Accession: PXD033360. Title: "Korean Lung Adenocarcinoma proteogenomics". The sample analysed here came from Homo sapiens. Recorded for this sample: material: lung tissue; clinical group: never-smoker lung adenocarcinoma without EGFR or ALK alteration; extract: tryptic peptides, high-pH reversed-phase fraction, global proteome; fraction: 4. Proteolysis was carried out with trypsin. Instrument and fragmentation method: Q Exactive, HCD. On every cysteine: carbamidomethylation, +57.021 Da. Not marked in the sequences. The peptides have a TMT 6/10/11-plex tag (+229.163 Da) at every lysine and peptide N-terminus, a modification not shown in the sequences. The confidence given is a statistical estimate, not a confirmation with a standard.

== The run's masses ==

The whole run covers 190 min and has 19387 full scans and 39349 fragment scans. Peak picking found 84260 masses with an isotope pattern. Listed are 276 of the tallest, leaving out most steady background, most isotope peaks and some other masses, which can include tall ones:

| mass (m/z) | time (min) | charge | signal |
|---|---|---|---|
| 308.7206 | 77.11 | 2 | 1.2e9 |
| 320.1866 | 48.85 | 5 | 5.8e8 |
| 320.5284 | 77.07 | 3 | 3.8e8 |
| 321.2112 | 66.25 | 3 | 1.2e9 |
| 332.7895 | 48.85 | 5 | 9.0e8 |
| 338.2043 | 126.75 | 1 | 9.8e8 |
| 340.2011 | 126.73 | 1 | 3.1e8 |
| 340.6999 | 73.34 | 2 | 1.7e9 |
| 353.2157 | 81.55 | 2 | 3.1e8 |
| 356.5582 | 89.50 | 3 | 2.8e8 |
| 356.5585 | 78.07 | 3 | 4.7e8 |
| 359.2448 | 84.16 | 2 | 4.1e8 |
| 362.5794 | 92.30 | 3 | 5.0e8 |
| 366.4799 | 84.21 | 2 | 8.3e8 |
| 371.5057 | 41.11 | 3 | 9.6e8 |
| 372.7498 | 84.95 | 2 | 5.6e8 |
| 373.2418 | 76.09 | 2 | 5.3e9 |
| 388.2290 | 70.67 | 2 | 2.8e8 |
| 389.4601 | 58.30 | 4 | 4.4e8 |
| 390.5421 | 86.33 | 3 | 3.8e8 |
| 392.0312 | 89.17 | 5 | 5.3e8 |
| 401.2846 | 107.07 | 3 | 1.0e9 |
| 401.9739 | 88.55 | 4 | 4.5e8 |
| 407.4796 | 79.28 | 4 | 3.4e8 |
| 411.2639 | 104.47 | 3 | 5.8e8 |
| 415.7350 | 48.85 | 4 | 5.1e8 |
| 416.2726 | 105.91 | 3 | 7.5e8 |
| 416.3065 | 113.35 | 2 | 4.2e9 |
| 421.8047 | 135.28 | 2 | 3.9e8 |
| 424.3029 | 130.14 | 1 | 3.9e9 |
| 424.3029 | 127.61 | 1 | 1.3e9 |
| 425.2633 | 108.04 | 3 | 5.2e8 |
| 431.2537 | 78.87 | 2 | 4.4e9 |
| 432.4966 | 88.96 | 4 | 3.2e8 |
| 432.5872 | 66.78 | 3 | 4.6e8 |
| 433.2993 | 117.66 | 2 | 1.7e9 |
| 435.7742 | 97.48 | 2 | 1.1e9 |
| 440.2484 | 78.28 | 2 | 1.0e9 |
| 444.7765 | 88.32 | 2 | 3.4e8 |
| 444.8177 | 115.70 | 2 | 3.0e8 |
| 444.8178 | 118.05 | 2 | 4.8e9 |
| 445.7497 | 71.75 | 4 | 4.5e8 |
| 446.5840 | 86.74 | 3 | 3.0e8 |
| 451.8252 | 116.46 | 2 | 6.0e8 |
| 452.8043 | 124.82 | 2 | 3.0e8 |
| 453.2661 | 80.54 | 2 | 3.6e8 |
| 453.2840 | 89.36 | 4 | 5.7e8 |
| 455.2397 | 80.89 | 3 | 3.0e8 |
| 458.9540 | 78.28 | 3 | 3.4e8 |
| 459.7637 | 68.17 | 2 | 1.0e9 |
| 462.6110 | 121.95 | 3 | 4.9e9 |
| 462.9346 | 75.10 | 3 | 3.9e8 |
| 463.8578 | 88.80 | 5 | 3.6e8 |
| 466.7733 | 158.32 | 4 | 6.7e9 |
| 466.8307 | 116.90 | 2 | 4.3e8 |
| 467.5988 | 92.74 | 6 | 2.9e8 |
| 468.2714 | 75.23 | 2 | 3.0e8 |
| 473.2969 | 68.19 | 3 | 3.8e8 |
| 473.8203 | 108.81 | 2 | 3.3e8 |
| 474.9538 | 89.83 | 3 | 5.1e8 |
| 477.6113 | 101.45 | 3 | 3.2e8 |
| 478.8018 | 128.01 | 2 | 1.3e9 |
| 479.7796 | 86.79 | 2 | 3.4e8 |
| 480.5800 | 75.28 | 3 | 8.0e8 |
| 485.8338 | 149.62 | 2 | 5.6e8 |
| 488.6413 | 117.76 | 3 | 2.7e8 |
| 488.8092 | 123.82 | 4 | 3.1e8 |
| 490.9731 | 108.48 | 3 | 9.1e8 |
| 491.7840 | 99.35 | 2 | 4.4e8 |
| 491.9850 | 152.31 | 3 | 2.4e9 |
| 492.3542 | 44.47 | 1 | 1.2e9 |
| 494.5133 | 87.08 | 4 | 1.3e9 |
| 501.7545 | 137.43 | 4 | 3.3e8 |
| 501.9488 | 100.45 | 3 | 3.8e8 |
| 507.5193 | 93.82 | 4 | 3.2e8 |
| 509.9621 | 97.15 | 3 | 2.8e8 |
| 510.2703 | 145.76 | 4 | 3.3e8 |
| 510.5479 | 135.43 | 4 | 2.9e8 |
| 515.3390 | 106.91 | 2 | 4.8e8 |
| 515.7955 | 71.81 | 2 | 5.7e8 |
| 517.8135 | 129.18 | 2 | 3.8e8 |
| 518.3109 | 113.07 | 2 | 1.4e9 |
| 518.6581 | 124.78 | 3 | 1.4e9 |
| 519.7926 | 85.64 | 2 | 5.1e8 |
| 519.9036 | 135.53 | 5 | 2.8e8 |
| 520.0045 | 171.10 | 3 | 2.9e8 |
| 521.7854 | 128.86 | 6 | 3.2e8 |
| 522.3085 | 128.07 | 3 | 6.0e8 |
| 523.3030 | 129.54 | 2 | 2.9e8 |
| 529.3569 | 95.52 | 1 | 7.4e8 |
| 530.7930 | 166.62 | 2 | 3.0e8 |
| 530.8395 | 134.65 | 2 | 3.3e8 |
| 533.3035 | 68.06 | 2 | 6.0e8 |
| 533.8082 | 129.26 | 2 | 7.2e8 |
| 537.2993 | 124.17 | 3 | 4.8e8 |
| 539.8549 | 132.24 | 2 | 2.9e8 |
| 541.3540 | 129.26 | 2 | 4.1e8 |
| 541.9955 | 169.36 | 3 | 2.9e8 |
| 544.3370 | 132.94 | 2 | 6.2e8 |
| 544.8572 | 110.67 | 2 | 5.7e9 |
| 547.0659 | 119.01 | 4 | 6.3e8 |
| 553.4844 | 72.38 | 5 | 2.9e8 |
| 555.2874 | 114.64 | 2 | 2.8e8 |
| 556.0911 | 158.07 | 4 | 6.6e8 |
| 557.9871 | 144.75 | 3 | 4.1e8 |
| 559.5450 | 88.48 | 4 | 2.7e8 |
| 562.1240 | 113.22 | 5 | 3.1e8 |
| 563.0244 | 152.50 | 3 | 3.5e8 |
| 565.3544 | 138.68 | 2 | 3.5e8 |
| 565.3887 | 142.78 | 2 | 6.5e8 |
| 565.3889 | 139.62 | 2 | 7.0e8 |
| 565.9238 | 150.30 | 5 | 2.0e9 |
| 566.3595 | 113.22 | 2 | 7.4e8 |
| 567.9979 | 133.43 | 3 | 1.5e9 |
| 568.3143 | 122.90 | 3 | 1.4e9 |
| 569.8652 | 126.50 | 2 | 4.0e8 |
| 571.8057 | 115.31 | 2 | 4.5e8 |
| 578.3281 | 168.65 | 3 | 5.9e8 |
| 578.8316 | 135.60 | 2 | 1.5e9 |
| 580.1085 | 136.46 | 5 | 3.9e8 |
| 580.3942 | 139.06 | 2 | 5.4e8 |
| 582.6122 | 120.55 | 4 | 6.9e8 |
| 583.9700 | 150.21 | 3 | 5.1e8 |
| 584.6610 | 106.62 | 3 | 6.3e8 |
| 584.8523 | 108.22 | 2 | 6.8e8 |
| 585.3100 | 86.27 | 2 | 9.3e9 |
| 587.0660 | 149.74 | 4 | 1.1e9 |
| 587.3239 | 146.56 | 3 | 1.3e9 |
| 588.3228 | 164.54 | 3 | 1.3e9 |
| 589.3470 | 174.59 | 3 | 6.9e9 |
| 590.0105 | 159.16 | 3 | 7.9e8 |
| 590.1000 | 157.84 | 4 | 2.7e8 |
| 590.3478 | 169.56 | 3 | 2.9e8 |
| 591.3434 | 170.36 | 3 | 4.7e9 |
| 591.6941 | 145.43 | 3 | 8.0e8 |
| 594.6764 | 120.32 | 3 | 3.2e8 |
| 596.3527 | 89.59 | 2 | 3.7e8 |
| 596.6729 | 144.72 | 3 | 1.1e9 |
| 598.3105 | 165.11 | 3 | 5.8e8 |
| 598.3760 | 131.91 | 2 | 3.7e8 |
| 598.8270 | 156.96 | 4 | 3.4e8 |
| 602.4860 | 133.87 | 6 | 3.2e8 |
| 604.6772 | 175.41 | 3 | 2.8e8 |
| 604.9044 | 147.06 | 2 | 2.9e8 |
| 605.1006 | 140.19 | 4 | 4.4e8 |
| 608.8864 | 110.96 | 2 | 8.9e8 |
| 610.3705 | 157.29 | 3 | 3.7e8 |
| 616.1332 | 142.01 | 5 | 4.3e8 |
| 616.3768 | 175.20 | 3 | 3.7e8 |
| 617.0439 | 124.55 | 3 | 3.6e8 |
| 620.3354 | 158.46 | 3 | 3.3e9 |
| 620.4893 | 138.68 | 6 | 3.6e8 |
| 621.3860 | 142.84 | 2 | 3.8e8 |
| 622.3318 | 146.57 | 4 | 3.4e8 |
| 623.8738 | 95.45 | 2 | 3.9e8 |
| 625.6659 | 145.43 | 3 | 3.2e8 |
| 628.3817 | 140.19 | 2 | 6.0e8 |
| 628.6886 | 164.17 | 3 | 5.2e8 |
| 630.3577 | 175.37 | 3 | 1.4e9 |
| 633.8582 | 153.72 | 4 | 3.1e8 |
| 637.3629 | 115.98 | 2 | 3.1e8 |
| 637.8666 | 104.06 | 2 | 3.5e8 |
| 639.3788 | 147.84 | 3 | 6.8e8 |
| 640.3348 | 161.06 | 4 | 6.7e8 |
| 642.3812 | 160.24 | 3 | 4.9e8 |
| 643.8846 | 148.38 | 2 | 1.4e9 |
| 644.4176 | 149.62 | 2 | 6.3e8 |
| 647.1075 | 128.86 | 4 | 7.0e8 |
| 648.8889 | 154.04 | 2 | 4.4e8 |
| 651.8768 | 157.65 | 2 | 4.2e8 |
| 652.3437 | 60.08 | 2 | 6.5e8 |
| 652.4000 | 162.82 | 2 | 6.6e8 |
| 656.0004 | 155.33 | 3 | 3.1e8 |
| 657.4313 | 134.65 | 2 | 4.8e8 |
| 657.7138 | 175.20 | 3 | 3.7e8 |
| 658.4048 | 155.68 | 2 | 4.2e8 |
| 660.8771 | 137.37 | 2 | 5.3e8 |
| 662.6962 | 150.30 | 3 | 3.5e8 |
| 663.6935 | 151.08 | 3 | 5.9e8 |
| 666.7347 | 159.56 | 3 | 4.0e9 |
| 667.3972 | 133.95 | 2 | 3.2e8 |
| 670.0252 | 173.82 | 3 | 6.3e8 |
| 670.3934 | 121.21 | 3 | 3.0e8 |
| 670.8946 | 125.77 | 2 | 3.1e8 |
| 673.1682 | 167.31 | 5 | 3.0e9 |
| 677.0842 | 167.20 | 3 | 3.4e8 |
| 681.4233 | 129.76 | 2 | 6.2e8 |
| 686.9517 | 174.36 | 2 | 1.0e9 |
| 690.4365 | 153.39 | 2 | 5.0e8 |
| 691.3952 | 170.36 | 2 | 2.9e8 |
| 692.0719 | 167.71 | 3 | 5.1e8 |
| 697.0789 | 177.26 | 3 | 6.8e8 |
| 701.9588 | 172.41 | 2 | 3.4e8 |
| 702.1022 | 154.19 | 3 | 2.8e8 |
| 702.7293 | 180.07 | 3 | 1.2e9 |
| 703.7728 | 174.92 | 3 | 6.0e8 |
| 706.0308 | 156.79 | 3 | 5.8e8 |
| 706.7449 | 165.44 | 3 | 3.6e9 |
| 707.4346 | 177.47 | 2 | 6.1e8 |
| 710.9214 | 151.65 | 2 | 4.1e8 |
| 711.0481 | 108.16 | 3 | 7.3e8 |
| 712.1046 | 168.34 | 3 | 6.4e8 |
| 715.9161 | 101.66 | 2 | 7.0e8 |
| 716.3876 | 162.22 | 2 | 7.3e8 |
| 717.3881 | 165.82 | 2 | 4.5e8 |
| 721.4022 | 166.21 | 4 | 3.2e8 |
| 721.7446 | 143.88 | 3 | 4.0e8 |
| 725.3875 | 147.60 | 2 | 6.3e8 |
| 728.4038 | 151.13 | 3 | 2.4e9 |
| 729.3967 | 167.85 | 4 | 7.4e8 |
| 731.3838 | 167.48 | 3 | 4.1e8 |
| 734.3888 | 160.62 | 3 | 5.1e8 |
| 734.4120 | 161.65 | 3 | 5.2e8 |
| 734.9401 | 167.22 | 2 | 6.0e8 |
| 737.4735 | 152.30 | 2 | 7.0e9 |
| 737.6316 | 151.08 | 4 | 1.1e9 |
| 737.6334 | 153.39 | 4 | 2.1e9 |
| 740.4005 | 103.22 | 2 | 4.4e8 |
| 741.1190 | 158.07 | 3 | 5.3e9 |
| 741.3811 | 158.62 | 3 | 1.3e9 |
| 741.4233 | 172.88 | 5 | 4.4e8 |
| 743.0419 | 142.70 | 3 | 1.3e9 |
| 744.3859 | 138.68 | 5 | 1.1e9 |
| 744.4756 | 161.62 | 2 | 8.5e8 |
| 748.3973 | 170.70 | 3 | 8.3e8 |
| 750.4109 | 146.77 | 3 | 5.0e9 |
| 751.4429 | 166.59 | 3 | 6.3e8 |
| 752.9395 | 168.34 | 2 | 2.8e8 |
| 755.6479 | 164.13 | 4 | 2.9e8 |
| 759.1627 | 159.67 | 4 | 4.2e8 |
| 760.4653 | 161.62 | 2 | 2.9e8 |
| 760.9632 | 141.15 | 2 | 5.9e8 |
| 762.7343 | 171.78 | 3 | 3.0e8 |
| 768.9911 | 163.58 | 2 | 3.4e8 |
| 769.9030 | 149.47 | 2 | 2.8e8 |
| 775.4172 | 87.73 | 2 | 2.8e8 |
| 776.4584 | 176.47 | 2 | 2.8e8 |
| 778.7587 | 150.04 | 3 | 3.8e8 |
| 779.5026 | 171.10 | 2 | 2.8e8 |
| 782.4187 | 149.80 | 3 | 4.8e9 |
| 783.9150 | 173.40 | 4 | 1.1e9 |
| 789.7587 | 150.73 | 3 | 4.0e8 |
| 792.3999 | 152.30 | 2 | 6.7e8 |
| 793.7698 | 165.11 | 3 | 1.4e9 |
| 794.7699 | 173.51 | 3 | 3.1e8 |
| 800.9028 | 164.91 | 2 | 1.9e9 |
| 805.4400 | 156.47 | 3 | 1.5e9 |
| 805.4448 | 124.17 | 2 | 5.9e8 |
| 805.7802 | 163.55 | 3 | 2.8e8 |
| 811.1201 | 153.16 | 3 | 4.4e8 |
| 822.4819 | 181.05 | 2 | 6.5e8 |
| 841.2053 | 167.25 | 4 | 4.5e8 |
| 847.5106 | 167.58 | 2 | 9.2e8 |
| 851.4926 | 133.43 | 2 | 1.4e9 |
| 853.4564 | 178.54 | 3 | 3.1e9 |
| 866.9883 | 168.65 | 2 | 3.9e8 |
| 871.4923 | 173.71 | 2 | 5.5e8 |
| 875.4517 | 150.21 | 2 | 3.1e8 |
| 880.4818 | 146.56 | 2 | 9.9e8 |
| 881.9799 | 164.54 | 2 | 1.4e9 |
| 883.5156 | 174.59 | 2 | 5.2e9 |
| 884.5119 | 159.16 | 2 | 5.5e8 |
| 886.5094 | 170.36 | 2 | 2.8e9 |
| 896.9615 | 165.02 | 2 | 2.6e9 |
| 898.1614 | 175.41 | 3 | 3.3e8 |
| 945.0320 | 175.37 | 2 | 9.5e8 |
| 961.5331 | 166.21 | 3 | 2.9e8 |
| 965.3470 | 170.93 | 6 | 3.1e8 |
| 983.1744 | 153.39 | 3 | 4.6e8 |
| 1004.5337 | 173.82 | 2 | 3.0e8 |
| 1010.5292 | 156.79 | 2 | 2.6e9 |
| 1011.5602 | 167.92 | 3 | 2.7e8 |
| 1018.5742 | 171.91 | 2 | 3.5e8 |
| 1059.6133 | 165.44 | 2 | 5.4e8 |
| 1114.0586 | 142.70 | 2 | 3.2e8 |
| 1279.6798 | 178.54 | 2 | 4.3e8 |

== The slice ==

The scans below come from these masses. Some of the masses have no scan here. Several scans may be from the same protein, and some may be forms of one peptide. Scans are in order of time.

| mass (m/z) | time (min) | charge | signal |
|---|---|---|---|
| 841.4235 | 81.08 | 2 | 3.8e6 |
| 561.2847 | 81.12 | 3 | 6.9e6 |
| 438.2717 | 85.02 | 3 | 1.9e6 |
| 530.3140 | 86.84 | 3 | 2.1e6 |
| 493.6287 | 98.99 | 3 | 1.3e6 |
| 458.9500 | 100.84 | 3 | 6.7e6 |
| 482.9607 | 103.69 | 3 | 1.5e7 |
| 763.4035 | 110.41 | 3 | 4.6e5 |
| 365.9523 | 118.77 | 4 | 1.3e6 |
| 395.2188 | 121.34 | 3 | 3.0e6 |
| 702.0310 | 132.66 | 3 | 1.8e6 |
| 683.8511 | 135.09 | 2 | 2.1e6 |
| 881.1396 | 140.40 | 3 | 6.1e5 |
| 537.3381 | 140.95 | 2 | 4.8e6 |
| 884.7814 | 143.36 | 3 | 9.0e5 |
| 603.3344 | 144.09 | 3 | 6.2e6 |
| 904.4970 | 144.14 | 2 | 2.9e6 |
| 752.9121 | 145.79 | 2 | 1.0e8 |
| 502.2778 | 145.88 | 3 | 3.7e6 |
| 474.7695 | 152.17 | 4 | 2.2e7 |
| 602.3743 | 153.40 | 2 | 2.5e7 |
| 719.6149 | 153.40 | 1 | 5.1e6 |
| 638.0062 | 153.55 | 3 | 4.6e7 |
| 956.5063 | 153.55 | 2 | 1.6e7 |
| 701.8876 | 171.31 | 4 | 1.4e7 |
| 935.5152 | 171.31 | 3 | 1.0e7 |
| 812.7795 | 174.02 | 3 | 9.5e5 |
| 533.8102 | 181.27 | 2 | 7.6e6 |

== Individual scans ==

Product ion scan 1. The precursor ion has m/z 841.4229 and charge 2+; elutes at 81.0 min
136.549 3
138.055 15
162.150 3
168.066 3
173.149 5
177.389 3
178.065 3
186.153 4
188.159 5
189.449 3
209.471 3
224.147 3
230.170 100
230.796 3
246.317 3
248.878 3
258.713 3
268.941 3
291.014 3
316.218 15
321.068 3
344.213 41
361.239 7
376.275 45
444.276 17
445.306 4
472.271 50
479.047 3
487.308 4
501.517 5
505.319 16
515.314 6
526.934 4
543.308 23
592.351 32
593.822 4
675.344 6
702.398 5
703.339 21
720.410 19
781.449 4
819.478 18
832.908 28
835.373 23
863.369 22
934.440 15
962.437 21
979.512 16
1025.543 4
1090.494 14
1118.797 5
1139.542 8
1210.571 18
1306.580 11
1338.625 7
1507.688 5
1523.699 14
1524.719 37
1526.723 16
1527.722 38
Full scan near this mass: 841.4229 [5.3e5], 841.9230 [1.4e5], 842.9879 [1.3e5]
Peptide call: NQACCVQSEK, 99%
Peak labels:
cleaved tag: 230.170
a1: 316.218
int(CC): 321.068
b1: 344.213
y1: 376.275
a2: 444.276
b2: 472.271
y2-H2O: 487.308
y2: 505.319
a3: 515.314
b3: 543.308
y3: 592.351
a4: 675.344
y4-H2O: 702.398
b4: 703.339
y4: 720.410
y5: 819.478
prec-NH3++: 832.908
a5: 835.373
b5: 863.369
a6: 934.440
b6: 962.437
y6: 979.512
b7: 1090.494
y7: 1139.542
y8: 1210.571
b9: 1306.580
y9: 1338.625

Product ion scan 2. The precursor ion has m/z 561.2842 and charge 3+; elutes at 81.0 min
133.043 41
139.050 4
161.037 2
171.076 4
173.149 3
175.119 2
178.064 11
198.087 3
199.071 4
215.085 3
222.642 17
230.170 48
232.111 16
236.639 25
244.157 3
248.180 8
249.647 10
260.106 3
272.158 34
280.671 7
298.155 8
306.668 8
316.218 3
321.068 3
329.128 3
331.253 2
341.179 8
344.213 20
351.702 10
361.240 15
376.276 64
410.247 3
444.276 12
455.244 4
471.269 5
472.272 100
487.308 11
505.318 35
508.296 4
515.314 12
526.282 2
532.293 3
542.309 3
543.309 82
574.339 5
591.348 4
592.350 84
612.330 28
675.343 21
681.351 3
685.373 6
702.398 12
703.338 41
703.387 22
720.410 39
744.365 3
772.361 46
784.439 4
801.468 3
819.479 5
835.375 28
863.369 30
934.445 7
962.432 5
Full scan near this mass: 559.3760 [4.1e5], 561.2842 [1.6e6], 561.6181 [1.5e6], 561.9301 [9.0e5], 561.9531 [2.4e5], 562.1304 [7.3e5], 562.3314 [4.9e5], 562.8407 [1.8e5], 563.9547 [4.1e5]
The same neutral mass as scan 1, in a different charge state and at about the same time. Shared peaks include that scan's b4, b5, b6, y1, y2, y3, y4 and y5.
Peptide call: NQACCVQSEK, 99%
Peak labels:
Imm-C(cam): 133.043
cleaved tag: 230.170
int(CV-CO): 232.111
y2-H2O++: 244.157
int(CV): 260.106
a1: 316.218
int(CC): 321.068
b1: 344.213
y4-H2O++: 351.702
y1: 376.276
a2: 444.276
b2-NH3: 455.244
b2: 472.272
y2-H2O: 487.308
y2: 505.318
a3: 515.314
b3-NH3: 526.282
b3: 543.309
y3-H2O: 574.339
y3: 592.350
a4: 675.343
y4-H2O: 702.398
b4: 703.338
y4-NH3: 703.387
y4: 720.410
y5-H2O: 801.468
y5: 819.479
a5: 835.375
b5: 863.369
a6: 934.445
b6: 962.432

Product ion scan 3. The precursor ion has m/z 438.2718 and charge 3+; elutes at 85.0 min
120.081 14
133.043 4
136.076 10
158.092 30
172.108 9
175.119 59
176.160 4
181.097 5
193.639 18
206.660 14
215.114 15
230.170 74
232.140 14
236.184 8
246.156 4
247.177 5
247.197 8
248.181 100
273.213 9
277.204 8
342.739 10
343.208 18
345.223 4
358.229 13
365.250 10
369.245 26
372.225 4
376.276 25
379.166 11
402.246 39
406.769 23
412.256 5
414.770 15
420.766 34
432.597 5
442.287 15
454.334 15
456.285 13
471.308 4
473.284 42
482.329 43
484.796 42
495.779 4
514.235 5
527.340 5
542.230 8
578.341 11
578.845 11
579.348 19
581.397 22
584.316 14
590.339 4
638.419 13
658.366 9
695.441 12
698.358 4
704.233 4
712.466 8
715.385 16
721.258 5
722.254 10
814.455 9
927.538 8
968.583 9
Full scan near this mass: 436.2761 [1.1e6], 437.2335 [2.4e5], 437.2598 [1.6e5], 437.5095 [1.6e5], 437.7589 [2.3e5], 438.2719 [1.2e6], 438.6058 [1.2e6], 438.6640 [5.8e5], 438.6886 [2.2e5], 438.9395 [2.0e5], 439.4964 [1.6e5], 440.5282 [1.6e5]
Peptide call: RRAVAQGAPR at M+2, 50% or PSRLERVAR, 10%
Another sequence also explains some of the peaks.
Peak labels, taking the likeliest candidate:
y1-NH3: 158.092
y3++: 172.108
y1: 175.119
b1++: 193.639
cleaved tag: 230.170
y3: 343.208
b6++: 456.285
b7++: 484.796
b4-NH3: 695.441
b4: 712.466
b7: 968.583

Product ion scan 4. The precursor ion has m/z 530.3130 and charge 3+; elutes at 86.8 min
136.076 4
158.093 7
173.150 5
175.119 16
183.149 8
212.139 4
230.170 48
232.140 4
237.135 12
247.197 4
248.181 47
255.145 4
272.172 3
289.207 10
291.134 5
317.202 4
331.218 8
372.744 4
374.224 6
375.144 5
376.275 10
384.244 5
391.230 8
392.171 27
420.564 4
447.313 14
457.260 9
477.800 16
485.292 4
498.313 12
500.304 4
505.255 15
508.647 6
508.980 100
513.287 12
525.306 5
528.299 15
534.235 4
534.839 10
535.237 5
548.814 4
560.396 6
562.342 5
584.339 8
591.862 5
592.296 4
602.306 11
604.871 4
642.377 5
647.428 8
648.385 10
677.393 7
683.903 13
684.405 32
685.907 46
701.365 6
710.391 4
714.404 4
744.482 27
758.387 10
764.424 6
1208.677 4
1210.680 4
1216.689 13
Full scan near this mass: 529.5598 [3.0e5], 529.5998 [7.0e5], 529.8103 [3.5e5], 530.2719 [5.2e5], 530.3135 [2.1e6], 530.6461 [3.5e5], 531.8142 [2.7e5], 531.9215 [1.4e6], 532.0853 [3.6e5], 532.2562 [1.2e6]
Peptide call: SGM[Oxidation]APRPSLAK, 90%
Peak labels:
cleaved tag: 230.170
a1: 289.207
b1: 317.202
y5++: 372.744
b2: 374.224
y1: 376.275
y2: 447.313
b3-CH4SO: 457.260
prec-CH4SO+++: 508.980
b4-CH4SO: 528.299
y8++: 534.839
y3: 560.396
b4: 592.296
y4: 647.428
y5: 744.482

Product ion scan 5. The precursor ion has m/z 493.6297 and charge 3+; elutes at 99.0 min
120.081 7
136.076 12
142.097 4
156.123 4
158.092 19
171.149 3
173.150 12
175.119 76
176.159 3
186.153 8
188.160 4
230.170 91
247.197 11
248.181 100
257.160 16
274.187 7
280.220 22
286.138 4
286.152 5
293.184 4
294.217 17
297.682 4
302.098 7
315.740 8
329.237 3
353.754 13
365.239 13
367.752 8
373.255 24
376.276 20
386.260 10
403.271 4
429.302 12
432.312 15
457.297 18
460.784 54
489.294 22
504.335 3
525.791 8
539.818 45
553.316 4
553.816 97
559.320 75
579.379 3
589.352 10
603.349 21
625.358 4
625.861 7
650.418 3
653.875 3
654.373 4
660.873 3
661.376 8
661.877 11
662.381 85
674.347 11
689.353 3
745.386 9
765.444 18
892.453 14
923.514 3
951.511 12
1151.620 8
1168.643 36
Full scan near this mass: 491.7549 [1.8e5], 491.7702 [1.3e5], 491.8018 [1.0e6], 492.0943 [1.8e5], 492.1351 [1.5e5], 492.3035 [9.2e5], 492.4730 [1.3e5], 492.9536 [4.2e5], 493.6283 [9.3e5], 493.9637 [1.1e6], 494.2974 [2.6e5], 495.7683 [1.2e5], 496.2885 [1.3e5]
Peptide call: KFADGEVVR, 99%
Peak labels:
Imm-F: 120.081
y1-NH3: 158.092
y1: 175.119
cleaved tag: 230.170
y2-NH3: 257.160
y2: 274.187
int(GEV): 286.138
b1++: 294.217
int(DGE): 302.098
b2++: 367.752
y3: 373.255
b3++: 403.271
b4++: 460.784
b5++: 489.294
b6++: 553.816
y5: 559.320
b7++: 603.349
y6: 674.347
y7: 745.386
y8: 892.453

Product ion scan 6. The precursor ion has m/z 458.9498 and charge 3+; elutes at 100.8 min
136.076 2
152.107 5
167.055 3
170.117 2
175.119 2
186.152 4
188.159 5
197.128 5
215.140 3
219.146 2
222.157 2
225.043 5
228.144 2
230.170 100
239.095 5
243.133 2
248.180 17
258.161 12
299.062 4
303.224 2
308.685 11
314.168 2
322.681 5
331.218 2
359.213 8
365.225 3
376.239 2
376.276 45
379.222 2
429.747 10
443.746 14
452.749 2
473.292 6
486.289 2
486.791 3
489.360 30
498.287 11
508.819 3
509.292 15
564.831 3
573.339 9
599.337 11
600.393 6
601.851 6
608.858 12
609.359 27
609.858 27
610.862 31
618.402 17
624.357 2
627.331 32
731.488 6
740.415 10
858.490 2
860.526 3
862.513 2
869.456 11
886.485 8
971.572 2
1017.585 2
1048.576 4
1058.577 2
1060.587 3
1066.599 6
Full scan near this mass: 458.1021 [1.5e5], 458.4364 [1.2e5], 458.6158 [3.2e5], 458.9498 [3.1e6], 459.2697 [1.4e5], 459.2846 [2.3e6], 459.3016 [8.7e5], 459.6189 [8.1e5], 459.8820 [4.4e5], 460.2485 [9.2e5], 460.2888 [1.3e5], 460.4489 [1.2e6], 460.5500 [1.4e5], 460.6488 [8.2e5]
Peptide call: ERELEIK, 95% or ERELELK, 5%
The I/L forms fit the peaks equally well.
Peak labels, taking the likeliest candidate:
cleaved tag: 230.170
b2++: 258.161
b3-NH3++: 314.168
b3++: 322.681
a1: 331.218
b1: 359.213
y1: 376.276
b4++: 379.222
b5++: 443.746
y2: 489.360
b2-NH3: 498.287
y6++: 508.819
y3-H2O: 600.393
y3: 618.402
b3-NH3: 627.331
y4: 731.488
b4-NH3: 740.415
a5: 858.490
y5: 860.526
b5-NH3: 869.456
b5: 886.485

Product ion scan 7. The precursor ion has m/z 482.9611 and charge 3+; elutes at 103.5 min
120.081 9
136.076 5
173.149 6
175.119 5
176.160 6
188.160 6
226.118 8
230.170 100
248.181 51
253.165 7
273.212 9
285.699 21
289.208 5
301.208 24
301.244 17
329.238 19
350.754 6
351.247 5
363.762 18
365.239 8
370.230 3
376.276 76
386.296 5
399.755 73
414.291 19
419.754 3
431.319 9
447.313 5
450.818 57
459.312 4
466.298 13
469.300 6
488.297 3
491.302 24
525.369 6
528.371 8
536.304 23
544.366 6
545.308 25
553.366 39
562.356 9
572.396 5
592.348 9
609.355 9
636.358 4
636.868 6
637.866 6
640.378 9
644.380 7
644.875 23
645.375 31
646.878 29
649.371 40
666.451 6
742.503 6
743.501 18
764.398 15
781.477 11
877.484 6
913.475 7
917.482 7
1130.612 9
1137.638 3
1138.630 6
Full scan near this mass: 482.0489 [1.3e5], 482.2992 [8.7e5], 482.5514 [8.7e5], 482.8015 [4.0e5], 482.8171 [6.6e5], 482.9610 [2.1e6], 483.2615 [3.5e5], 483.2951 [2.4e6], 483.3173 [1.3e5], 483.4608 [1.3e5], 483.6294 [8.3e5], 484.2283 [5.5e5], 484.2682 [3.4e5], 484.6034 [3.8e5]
Peptide call: AIRIDGTDK, 99%
Peak labels:
cleaved tag: 230.170
a1: 273.212
b3++: 285.699
b1: 301.208
y1: 376.276
a2: 386.296
b5++: 399.755
b2: 414.291
b6-NH3++: 419.754
y2: 491.302
b8++: 536.304
b3-NH3: 553.366
y3: 592.348
y4: 649.371
b4-NH3: 666.451
y5: 764.398
b5-NH3: 781.477
y6: 877.484

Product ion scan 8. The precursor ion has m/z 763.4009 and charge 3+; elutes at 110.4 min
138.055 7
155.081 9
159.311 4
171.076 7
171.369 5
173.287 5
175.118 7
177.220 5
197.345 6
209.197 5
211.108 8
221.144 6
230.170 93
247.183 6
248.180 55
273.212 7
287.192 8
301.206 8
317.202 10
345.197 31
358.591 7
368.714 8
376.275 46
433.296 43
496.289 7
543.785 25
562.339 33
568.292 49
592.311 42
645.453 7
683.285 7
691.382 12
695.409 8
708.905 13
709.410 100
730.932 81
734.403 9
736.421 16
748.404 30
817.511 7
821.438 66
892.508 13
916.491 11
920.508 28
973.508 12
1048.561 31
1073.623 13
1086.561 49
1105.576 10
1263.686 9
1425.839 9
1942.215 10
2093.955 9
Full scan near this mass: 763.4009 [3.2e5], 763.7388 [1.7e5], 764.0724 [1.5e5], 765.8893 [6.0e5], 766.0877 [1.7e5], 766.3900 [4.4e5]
Peptide call: unidentified

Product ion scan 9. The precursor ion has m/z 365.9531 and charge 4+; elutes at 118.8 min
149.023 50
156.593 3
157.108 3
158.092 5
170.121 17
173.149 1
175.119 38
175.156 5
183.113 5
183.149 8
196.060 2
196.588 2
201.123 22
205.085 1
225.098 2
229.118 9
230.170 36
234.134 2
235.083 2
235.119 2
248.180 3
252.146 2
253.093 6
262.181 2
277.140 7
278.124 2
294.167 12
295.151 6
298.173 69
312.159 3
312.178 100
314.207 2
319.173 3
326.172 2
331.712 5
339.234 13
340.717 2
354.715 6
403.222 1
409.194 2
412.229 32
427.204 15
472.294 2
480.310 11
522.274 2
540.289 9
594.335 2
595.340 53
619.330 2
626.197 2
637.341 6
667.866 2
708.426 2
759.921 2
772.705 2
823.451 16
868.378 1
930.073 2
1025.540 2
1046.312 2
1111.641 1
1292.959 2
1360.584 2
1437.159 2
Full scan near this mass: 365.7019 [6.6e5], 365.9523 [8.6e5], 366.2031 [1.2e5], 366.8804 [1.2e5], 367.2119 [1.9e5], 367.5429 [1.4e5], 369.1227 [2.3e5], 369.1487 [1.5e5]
Peptide call: HLDLDPLDHR at M+1, 99%
Peak labels:
y2++: 156.593
y1-H2O: 157.108
y1-NH3: 158.092
y1: 175.119
int(LD-CO): 201.123
int(DH-CO): 225.098
int(LD): 229.118
cleaved tag: 230.170
int(DH): 253.093
y2-H2O: 294.167
y2-NH3: 295.151
b3++: 298.173
y2: 312.178
y5++: 319.173
int(LDP): 326.172
a1: 339.234
b4++: 354.715
b5-H2O++: 403.222
y3-H2O: 409.194
b5++: 412.229
y3: 427.204
b2: 480.310
y4-H2O: 522.274
y4: 540.289
b3: 595.340
y5-H2O: 619.330
y5: 637.341
b4: 708.426
b5: 823.451

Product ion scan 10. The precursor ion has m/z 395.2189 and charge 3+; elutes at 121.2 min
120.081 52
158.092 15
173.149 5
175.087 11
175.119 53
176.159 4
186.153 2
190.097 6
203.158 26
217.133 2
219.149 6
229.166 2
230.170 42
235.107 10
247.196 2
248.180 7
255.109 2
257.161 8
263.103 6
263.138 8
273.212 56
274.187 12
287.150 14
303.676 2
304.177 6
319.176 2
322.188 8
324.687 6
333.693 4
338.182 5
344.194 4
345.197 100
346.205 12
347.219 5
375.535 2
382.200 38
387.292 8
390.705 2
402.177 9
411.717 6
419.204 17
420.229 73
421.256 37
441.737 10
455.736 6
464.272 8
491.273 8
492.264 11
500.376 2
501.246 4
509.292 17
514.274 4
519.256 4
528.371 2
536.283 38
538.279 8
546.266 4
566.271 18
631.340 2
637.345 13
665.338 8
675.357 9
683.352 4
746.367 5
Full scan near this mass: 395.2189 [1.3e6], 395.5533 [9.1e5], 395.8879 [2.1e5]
Peptide call: DFRDFVR, 99%
Peak labels:
Imm-F: 120.081
y1-NH3: 158.092
y1: 175.119
cleaved tag: 230.170
int(DF-CO): 235.107
y2-NH3: 257.161
int(DF): 263.103
y2: 274.187
int(FR): 304.177
b3++: 324.687
y5-NH3++: 338.182
b1: 345.197
b4++: 382.200
y6-NH3++: 411.717
int(FRD): 419.204
y6++: 420.229
y3: 421.256
b5++: 455.736
a2: 464.272
b2: 492.264
y4-NH3: 519.256
y4: 536.283
int(FRDF): 566.271
b3-NH3: 631.340
y5-NH3: 675.357
b4-NH3: 746.367

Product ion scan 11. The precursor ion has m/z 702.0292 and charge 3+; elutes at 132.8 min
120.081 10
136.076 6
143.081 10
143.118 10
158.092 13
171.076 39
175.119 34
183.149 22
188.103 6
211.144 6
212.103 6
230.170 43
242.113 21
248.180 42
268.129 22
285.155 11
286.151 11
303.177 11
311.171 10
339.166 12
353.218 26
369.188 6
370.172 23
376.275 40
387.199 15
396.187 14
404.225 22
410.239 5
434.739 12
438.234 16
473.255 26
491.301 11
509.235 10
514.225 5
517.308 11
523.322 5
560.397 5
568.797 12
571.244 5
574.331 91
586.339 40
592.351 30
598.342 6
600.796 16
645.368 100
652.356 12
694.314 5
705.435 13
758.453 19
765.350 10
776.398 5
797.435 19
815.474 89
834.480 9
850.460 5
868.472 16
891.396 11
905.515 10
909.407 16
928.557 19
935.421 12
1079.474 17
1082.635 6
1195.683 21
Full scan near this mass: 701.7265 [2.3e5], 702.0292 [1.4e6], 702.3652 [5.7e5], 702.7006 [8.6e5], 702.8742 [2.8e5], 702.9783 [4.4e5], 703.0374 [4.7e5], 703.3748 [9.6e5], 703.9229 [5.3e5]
Peptide call: not identified

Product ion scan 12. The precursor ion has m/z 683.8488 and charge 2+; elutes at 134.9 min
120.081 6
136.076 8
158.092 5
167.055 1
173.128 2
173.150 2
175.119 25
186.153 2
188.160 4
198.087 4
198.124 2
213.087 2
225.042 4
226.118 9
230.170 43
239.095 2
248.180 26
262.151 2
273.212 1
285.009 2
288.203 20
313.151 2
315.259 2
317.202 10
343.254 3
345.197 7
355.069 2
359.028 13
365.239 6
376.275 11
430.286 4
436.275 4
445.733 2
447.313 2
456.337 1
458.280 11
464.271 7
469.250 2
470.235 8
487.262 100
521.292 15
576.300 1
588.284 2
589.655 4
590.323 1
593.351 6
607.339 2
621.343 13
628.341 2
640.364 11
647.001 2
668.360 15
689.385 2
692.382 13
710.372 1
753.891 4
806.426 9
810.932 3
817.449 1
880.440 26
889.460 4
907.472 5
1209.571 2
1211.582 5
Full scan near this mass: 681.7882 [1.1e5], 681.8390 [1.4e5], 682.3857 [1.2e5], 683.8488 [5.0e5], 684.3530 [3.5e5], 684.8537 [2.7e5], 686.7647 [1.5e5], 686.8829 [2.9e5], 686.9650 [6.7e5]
Peptide call: SFGFPDPQSR, 99%
Peak labels:
Imm-F: 120.081
y1-NH3: 158.092
y1: 175.119
int(PQ-CO): 198.124
int(PD): 213.087
int(PQ): 226.118
cleaved tag: 230.170
y2: 262.151
int(PQS): 313.151
b1: 317.202
a2: 436.275
b2: 464.271
y4-H2O: 469.250
y4-NH3: 470.235
y4: 487.262
b3: 521.292
a4: 640.364
b4: 668.360
b6: 880.440

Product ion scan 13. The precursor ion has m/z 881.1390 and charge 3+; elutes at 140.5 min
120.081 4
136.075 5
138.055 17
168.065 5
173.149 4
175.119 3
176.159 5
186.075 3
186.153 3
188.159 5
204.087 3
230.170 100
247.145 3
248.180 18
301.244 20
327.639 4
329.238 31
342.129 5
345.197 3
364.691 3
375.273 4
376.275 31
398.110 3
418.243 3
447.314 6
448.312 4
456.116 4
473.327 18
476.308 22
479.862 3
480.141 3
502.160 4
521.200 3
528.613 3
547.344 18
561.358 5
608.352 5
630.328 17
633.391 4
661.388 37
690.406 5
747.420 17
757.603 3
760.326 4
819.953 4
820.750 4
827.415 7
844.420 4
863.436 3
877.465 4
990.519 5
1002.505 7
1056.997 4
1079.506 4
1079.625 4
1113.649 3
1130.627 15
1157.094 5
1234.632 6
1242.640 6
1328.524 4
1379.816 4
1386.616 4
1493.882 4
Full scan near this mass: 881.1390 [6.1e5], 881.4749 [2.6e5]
Peptide call: VFANPEDCVAFGKGENAK at M+1, 99%
Peak labels:
Imm-F: 120.081
cleaved tag: 230.170
a1: 301.244
b1: 329.238
int(PED): 342.129
y1: 376.275
y2: 447.314
a2: 448.312
b2: 476.308
int(PEDC): 502.160
b3: 547.344
y3: 561.358
a4: 633.391
b4: 661.388
y4: 690.406
y5: 747.420
y11++: 819.953
y12++: 877.465
y14++: 990.519
b7: 1002.505
y9: 1379.816

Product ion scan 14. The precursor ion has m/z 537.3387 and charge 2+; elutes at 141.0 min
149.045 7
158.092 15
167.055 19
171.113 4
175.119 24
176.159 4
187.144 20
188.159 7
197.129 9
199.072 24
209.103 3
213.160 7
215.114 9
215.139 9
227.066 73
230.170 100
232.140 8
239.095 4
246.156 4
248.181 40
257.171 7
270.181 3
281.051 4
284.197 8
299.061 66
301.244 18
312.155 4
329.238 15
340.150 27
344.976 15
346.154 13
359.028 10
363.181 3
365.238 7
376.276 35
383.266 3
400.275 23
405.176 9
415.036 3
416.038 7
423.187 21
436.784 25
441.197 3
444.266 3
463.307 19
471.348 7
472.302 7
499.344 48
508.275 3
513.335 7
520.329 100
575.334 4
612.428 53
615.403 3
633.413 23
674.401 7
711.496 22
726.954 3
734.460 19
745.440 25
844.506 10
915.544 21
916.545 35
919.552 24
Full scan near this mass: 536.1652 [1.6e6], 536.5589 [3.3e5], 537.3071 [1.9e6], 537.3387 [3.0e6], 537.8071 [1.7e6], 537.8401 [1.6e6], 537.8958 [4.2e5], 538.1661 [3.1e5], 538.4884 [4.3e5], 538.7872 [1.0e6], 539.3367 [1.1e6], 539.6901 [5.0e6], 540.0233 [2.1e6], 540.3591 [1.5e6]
Peptide call: VAVLVMGR, 99%
Peak labels:
y1-NH3: 158.092
y1: 175.119
y2-NH3: 215.114
cleaved tag: 230.170
y2: 232.140
int(AVL): 284.197
a1: 301.244
b1: 329.238
y3-NH3: 346.154
y3: 363.181
int(AVLV): 383.266
b2: 400.275
a3: 471.348
b3: 499.344
y5: 575.334
b4: 612.428
y6: 674.401
b5: 711.496
y7: 745.440

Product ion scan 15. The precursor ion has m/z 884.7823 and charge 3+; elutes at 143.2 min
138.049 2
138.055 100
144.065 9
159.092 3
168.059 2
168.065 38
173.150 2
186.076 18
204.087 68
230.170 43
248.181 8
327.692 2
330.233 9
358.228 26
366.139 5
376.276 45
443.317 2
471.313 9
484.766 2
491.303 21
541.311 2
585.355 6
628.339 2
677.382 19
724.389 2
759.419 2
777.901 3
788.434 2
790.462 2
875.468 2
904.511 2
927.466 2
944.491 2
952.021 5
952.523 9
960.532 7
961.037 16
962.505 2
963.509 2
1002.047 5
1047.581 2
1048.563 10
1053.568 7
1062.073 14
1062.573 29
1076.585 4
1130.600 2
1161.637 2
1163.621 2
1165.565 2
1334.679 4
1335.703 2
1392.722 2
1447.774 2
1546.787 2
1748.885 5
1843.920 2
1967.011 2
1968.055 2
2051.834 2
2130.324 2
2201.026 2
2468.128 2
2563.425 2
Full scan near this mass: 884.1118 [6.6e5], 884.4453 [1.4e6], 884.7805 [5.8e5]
Peptide call: QIN[Glycan:HexNAc2Hex2]SSISGNLWDK at M+2, 90%
Peak labels:
HexNAc fragment: 138.055
HexNAc fragment: 144.065
Imm-W: 159.092
HexNAc-2H2O: 168.065
HexNAc-H2O: 186.076
HexNAc: 204.087
cleaved tag: 230.170
a1: 330.233
b1: 358.228
HexHexNAc: 366.139
y1: 376.276
a2: 443.317
b2: 471.313
y2: 491.303
b3: 585.355
y3: 677.382
b5: 759.419
y4: 790.462
y5: 904.511
Y0++: 960.532
Y0++ iso1: 961.037
y7: 1048.563
Y1++: 1062.073
Y1++ iso1: 1062.573
b9: 1130.600
y8: 1161.637
Y2++: 1163.621
y10: 1335.703

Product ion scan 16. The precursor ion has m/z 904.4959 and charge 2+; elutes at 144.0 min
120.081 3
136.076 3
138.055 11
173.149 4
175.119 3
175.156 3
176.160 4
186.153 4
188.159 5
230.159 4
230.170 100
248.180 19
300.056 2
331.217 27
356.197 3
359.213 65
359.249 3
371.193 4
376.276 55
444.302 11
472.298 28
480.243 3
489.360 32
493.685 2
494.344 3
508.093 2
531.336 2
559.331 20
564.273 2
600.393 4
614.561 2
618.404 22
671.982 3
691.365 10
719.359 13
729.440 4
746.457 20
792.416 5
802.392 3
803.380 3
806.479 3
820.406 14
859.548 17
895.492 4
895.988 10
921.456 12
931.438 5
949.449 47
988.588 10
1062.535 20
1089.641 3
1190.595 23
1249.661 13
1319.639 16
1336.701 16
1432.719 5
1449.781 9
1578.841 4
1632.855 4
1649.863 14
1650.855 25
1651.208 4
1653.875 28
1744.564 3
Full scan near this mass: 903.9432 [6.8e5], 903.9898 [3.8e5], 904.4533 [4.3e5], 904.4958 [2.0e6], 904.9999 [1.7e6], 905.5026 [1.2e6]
Peptide call: ELSCTELQELK, 99%
Peak labels:
cleaved tag: 230.170
a1: 331.217
b1: 359.213
y1-NH3: 359.249
int(ELQ): 371.193
y1: 376.276
a2: 444.302
b2: 472.298
y2: 489.360
a3: 531.336
b3: 559.331
y3-H2O: 600.393
y3: 618.404
a4: 691.365
b4: 719.359
y4-NH3: 729.440
y4: 746.457
a5: 792.416
b5-H2O: 802.392
b5: 820.406
y5: 859.548
prec-H2O++: 895.492
prec-NH3++: 895.988
a6: 921.456
b6-H2O: 931.438
b6: 949.449
y6: 988.588
b7: 1062.535
y7: 1089.641
b8: 1190.595
y8: 1249.661
b9: 1319.639
y9: 1336.701
b10: 1432.719
y10: 1449.781

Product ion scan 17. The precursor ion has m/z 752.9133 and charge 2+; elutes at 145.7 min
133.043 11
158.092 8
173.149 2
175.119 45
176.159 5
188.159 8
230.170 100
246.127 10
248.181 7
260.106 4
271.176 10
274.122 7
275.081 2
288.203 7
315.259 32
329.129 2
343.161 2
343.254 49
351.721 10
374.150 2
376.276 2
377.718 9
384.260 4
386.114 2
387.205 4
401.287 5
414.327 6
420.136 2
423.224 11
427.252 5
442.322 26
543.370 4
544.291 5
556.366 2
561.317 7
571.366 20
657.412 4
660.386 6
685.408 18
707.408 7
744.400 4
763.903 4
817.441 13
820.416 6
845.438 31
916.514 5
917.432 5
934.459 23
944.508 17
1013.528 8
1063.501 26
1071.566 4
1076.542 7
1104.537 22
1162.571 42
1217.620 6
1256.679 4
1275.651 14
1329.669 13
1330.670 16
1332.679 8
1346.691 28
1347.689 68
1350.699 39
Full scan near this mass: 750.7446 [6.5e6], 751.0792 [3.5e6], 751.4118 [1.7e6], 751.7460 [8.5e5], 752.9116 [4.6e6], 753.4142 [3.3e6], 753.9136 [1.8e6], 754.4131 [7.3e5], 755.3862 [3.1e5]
Peptide call: LVENCVCLLR, 99%
Peak labels:
Imm-C(cam): 133.043
y1-NH3: 158.092
y1: 175.119
cleaved tag: 230.170
int(CL-CO): 246.127
int(CV): 260.106
y2-NH3: 271.176
int(CL): 274.122
int(NC): 275.081
y2: 288.203
a1: 315.259
int(VEN): 343.161
b1: 343.254
int(NCV): 374.150
y3-NH3: 384.260
int(CLL): 387.205
y3: 401.287
a2: 414.327
int(CVC): 420.136
b2: 442.322
a3: 543.370
y4-NH3: 544.291
y4: 561.317
b3: 571.366
a4: 657.412
y5: 660.386
b4: 685.408
prec-NH3++: 744.400
a5: 817.441
y6: 820.416
b5: 845.438
a6: 916.514
y7-NH3: 917.432
y7: 934.459
b6: 944.508
y8: 1063.501
a7: 1076.542
b7: 1104.537
y9: 1162.571
b8: 1217.620

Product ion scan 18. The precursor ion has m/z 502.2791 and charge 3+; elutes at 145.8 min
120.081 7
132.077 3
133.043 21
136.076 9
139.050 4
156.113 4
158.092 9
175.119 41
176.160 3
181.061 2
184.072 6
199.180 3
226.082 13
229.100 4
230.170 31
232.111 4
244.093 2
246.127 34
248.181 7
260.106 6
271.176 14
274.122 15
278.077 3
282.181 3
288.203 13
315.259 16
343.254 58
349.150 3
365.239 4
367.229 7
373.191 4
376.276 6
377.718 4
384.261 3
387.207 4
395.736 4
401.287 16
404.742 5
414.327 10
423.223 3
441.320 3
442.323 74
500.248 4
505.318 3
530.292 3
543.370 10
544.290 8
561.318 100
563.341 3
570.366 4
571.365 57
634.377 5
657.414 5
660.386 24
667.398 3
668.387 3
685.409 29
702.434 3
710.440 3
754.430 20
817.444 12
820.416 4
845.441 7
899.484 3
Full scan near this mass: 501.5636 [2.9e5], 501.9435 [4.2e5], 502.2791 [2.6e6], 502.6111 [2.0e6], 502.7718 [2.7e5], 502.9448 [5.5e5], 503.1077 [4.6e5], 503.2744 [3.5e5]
Same neutral mass as scan 17, at another charge and at about the same time. Recurring here: scan 17's b4, b5, y1, y2, y3, y4, y5 and y6.
Peptide call: LVENCVCLLR, 99%
Peak labels:
Imm-C(cam): 133.043
y1-NH3: 158.092
y1: 175.119
int(EN-H2O): 226.082
cleaved tag: 230.170
int(CV-CO): 232.111
int(EN): 244.093
int(CL-CO): 246.127
int(CV): 260.106
y2-NH3: 271.176
int(CL): 274.122
y2: 288.203
a1: 315.259
b1: 343.254
int(VCL): 373.191
y3-NH3: 384.261
int(CLL): 387.207
y3: 401.287
a2: 414.327
b2: 442.323
a3: 543.370
y4-NH3: 544.290
y4: 561.318
b3: 571.365
a4: 657.414
y5: 660.386
b4-H2O: 667.398
b4-NH3: 668.387
b4: 685.409
a5: 817.444
y6: 820.416
b5: 845.441

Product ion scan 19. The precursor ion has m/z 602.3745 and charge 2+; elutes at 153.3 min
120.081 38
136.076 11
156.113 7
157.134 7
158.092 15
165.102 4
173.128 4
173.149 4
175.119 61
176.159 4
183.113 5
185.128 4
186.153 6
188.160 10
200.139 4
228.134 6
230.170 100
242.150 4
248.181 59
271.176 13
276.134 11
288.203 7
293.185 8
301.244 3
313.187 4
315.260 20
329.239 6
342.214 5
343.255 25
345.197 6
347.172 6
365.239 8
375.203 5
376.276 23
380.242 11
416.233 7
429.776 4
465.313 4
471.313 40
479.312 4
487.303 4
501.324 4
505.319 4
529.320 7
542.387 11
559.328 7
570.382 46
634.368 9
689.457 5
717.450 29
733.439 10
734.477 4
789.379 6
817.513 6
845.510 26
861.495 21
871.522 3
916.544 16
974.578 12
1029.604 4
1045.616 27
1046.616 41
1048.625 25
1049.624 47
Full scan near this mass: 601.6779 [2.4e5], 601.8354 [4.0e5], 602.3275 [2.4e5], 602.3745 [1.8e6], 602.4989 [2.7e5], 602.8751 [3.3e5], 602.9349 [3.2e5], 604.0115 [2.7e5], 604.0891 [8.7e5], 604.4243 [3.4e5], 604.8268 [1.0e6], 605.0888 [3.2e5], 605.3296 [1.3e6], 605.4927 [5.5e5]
Peptide call: LQVFQALR, 99%
Peak labels:
Imm-F: 120.081
int(AL-CO): 157.134
y1-NH3: 158.092
y1: 175.119
int(AL): 185.128
int(QV-CO): 200.139
int(QV): 228.134
cleaved tag: 230.170
y2-NH3: 271.176
int(FQ): 276.134
y2: 288.203
int(QAL): 313.187
a1: 315.260
y3-NH3: 342.214
b1: 343.255
int(FQA): 347.172
int(QVF): 375.203
b2: 471.313
y4: 487.303
a3: 542.387
b3: 570.382
y5: 634.368
a4: 689.457
b4: 717.450
y6: 733.439
a5: 817.513
b5: 845.510
y7: 861.495
b6: 916.544

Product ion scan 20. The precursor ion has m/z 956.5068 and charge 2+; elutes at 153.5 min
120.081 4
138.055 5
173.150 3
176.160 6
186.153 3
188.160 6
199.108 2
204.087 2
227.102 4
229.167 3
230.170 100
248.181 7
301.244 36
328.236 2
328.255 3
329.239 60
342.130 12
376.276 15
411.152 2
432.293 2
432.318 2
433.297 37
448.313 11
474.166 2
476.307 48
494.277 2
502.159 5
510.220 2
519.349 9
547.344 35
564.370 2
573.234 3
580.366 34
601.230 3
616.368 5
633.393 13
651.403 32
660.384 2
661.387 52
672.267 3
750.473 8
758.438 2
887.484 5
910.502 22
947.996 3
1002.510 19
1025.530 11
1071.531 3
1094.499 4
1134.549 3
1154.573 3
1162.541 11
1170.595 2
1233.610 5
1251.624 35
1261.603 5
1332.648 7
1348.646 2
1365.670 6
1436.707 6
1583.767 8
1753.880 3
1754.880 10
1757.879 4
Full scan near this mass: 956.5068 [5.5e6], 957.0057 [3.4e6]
Peptide call: VFANPEDCVAFGK, 99%
Peak labels:
Imm-F: 120.081
int(PE-CO): 199.108
int(PE): 227.102
cleaved tag: 230.170
a1: 301.244
b1: 329.239
int(PED): 342.130
y1: 376.276
y2: 433.297
a2: 448.313
b2: 476.307
int(PEDC): 502.159
a3: 519.349
b3: 547.344
y3: 580.366
int(PEDCV): 601.230
y4-H2O: 633.393
y4: 651.403
b4: 661.387
int(PEDCVA): 672.267
y5: 750.473
b5: 758.438
b6: 887.484
y6: 910.502
prec-NH3++: 947.996
b7: 1002.510
y7: 1025.530
a8: 1134.549
y8: 1154.573
b8: 1162.541
y9-H2O: 1233.610
y9: 1251.624
b9: 1261.603
b10: 1332.648
y10-NH3: 1348.646
y10: 1365.670
y11: 1436.707
y12: 1583.767

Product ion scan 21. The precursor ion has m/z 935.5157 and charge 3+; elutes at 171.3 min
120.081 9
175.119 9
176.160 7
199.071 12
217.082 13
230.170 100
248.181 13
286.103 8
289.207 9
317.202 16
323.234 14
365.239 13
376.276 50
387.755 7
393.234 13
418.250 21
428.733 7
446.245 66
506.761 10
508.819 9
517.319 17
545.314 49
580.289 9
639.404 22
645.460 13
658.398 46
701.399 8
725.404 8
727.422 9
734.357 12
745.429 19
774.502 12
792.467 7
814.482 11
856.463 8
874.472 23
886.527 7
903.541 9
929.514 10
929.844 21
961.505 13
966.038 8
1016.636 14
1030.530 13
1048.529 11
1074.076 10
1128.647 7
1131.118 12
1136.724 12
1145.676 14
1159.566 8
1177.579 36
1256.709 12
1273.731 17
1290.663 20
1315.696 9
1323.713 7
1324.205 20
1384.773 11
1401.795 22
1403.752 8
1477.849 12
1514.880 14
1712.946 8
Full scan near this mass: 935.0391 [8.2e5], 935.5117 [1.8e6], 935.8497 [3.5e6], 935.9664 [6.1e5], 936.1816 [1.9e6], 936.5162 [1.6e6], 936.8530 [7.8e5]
Peptide call: SEVLSESSELLQQELEELRK, 99%
Peak labels:
int(SE-H2O): 199.071
int(SE): 217.082
cleaved tag: 230.170
a1: 289.207
b1: 317.202
y3++: 323.234
y1: 376.276
y4++: 387.755
a2: 418.250
b2: 446.245
y6++: 508.819
a3: 517.319
b3: 545.314
y3: 645.460
b4: 658.398
y9++: 701.399
b5-H2O: 727.422
b5: 745.429
y4: 774.502
y11++: 814.482
b6-H2O: 856.463
b6: 874.472
y5-NH3: 886.527
y5: 903.541
prec-H2O+++: 929.514
prec-NH3+++: 929.844
b7: 961.505
y14++: 966.038
y6: 1016.636
b8-H2O: 1030.530
b8: 1048.529
y16++: 1074.076
y7-NH3: 1128.647
y7: 1145.676
b9-H2O: 1159.566
b9: 1177.579
y8-NH3: 1256.709
y8: 1273.731
b10: 1290.663
y9-NH3: 1384.773
y9: 1401.795
b11: 1403.752
y10: 1514.880

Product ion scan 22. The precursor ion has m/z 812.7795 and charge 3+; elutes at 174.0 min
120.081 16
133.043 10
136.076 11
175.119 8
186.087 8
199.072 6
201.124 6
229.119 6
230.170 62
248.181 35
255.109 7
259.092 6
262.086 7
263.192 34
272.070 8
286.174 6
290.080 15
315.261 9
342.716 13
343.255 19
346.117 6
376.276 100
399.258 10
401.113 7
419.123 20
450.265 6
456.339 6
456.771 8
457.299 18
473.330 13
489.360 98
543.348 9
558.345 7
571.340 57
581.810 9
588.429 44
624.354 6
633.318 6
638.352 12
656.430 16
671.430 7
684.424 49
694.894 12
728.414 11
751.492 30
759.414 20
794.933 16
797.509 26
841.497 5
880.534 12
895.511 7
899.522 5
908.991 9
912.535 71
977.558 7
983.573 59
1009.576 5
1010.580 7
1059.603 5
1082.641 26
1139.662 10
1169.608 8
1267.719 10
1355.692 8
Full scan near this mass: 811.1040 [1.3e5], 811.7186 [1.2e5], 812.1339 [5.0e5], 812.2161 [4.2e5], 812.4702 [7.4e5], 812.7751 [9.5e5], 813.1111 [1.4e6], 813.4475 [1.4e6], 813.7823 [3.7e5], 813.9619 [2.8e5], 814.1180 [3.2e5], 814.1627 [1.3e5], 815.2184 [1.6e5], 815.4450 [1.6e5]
Peptide call: INNLLDAVGQCEEYVLK, 99%
Peak labels:
Imm-C(cam): 133.043
Imm-Y: 136.076
int(GQ): 186.087
int(LD-CO): 201.124
int(LD): 229.119
cleaved tag: 230.170
int(EE): 259.092
int(CE-CO): 262.086
int(CE-H2O): 272.070
int(CE): 290.080
a1: 315.261
b1: 343.255
int(GQC): 346.117
y1: 376.276
int(CEE-H2O): 401.113
int(CEE): 419.123
b2: 457.299
y2: 489.360
a3: 543.348
b3: 571.340
y3: 588.429
a4: 656.430
b4: 684.424
y4: 751.492
b5: 797.509
y5: 880.534
b6-NH3: 895.511
b6: 912.535
b7: 983.573
y6: 1009.576
y6 iso1: 1010.580
b8: 1082.641
b9: 1139.662
y7: 1169.608
b10: 1267.719

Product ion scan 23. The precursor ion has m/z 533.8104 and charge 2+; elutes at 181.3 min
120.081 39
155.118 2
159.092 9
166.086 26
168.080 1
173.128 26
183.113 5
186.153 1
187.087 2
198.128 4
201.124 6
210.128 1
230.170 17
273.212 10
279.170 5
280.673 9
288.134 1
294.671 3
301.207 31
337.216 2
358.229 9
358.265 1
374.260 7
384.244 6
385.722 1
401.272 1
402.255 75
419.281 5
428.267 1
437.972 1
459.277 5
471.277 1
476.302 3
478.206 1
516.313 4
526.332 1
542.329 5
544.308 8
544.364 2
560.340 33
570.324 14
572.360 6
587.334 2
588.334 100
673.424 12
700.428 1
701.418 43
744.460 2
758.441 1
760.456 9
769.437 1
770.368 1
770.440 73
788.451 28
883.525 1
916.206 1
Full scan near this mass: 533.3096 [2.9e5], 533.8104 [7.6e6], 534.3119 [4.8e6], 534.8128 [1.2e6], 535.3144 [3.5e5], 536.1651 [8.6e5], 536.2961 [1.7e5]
Peptide call: ATWLSLF, 99%
Peak labels:
Imm-F: 120.081
Imm-W: 159.092
y1: 166.086
int(LS-CO): 173.128
int(LS-H2O): 183.113
int(LS): 201.124
cleaved tag: 230.170
a1: 273.212
y2: 279.170
int(TW): 288.134
b1: 301.207
a2: 374.260
b2-H2O: 384.244
b2: 402.255
a3: 560.340
b3-H2O: 570.324
b3: 588.334
a4: 673.424
b4: 701.418
a5: 760.456
b5-H2O: 770.440
b5: 788.451
b6-H2O: 883.525

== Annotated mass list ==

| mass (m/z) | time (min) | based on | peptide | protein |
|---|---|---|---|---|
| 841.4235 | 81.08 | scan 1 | NQACCVQSEK | H6PD |
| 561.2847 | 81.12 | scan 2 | NQACCVQSEK | H6PD |
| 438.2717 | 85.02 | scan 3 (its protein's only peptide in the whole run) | RRAVAQGAPR at M+2 (only a guess) | MICAL2, if the peptide is right (rests on one peptide) |
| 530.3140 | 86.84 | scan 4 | SGM[Oxidation]APRPSLAK | VTN |
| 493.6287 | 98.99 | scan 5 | KFADGEVVR | LBR |
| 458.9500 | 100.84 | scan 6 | ERELEIK | TRIP11 (or a close relative) |
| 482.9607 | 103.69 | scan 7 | AIRIDGTDK | TOR1AIP1 |
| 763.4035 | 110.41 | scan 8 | not assigned | - |
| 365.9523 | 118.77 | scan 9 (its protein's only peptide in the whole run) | HLDLDPLDHR at M+1 | MICAL2 (rests on one peptide) |
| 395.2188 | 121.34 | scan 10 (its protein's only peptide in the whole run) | DFRDFVR | SUMF2 (rests on one peptide) |
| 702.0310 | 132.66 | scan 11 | not assigned | - |
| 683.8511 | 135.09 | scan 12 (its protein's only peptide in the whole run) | SFGFPDPQSR | HAPLN3 (rests on one peptide) |
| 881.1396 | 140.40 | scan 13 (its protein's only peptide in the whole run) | VFANPEDCVAFGKGENAK at M+1 | MGST1 (rests on one peptide) |
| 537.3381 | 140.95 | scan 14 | VAVLVMGR | H6PD |
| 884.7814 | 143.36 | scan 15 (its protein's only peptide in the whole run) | QIN[Glycan:HexNAc2Hex2]SSISGNLWDK at M+2 | CTBS (rests on one peptide) |
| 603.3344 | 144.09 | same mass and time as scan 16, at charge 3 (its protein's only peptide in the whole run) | ELSCTELQELK | TBC1D24 (rests on one peptide) |
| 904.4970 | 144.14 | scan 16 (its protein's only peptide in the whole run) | ELSCTELQELK | TBC1D24 (rests on one peptide) |
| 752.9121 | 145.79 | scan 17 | LVENCVCLLR | CTNND1 |
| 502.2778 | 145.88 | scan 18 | LVENCVCLLR | CTNND1 |
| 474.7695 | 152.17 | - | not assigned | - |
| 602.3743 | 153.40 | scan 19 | LQVFQALR | H6PD |
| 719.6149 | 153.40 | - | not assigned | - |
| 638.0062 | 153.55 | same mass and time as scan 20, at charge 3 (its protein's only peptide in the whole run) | VFANPEDCVAFGK | MGST1 (rests on one peptide) |
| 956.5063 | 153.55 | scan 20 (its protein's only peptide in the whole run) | VFANPEDCVAFGK | MGST1 (rests on one peptide) |
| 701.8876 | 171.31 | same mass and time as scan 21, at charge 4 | SEVLSESSELLQQELEELRK | TRIP11 |
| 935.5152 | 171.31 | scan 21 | SEVLSESSELLQQELEELRK | TRIP11 |
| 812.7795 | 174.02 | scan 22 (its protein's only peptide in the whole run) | INNLLDAVGQCEEYVLK | YAE1 (rests on one peptide) |
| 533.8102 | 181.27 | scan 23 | ATWLSLF | VTN |

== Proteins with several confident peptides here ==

- Scans 1, 2, 14 and 19: 3 peptides of GDH/6PGL endoplasmic bifunctional protein (H6PD, O95479). These scans cover residues 294-301, 375-384 and 742-749 of its 791 residues.
- Scans 4 and 23: 2 peptides of Vitronectin (VTN, P04004). These scans cover residues 357-367 and 399-405 of its 478 residues.
- Scans 6 and 21: 2 peptides of Thyroid receptor-interacting protein 11 (TRIP11, Q15643). These scans cover residues 1027-1033 and 1335-1354 of its 1979 residues. 1 of the peptides could also come from a close relative.
- Scans 13 and 20: 2 peptides of Microsomal glutathione S-transferase 1 (MGST1, P10620). These scans cover residues 43-60 of its 155 residues.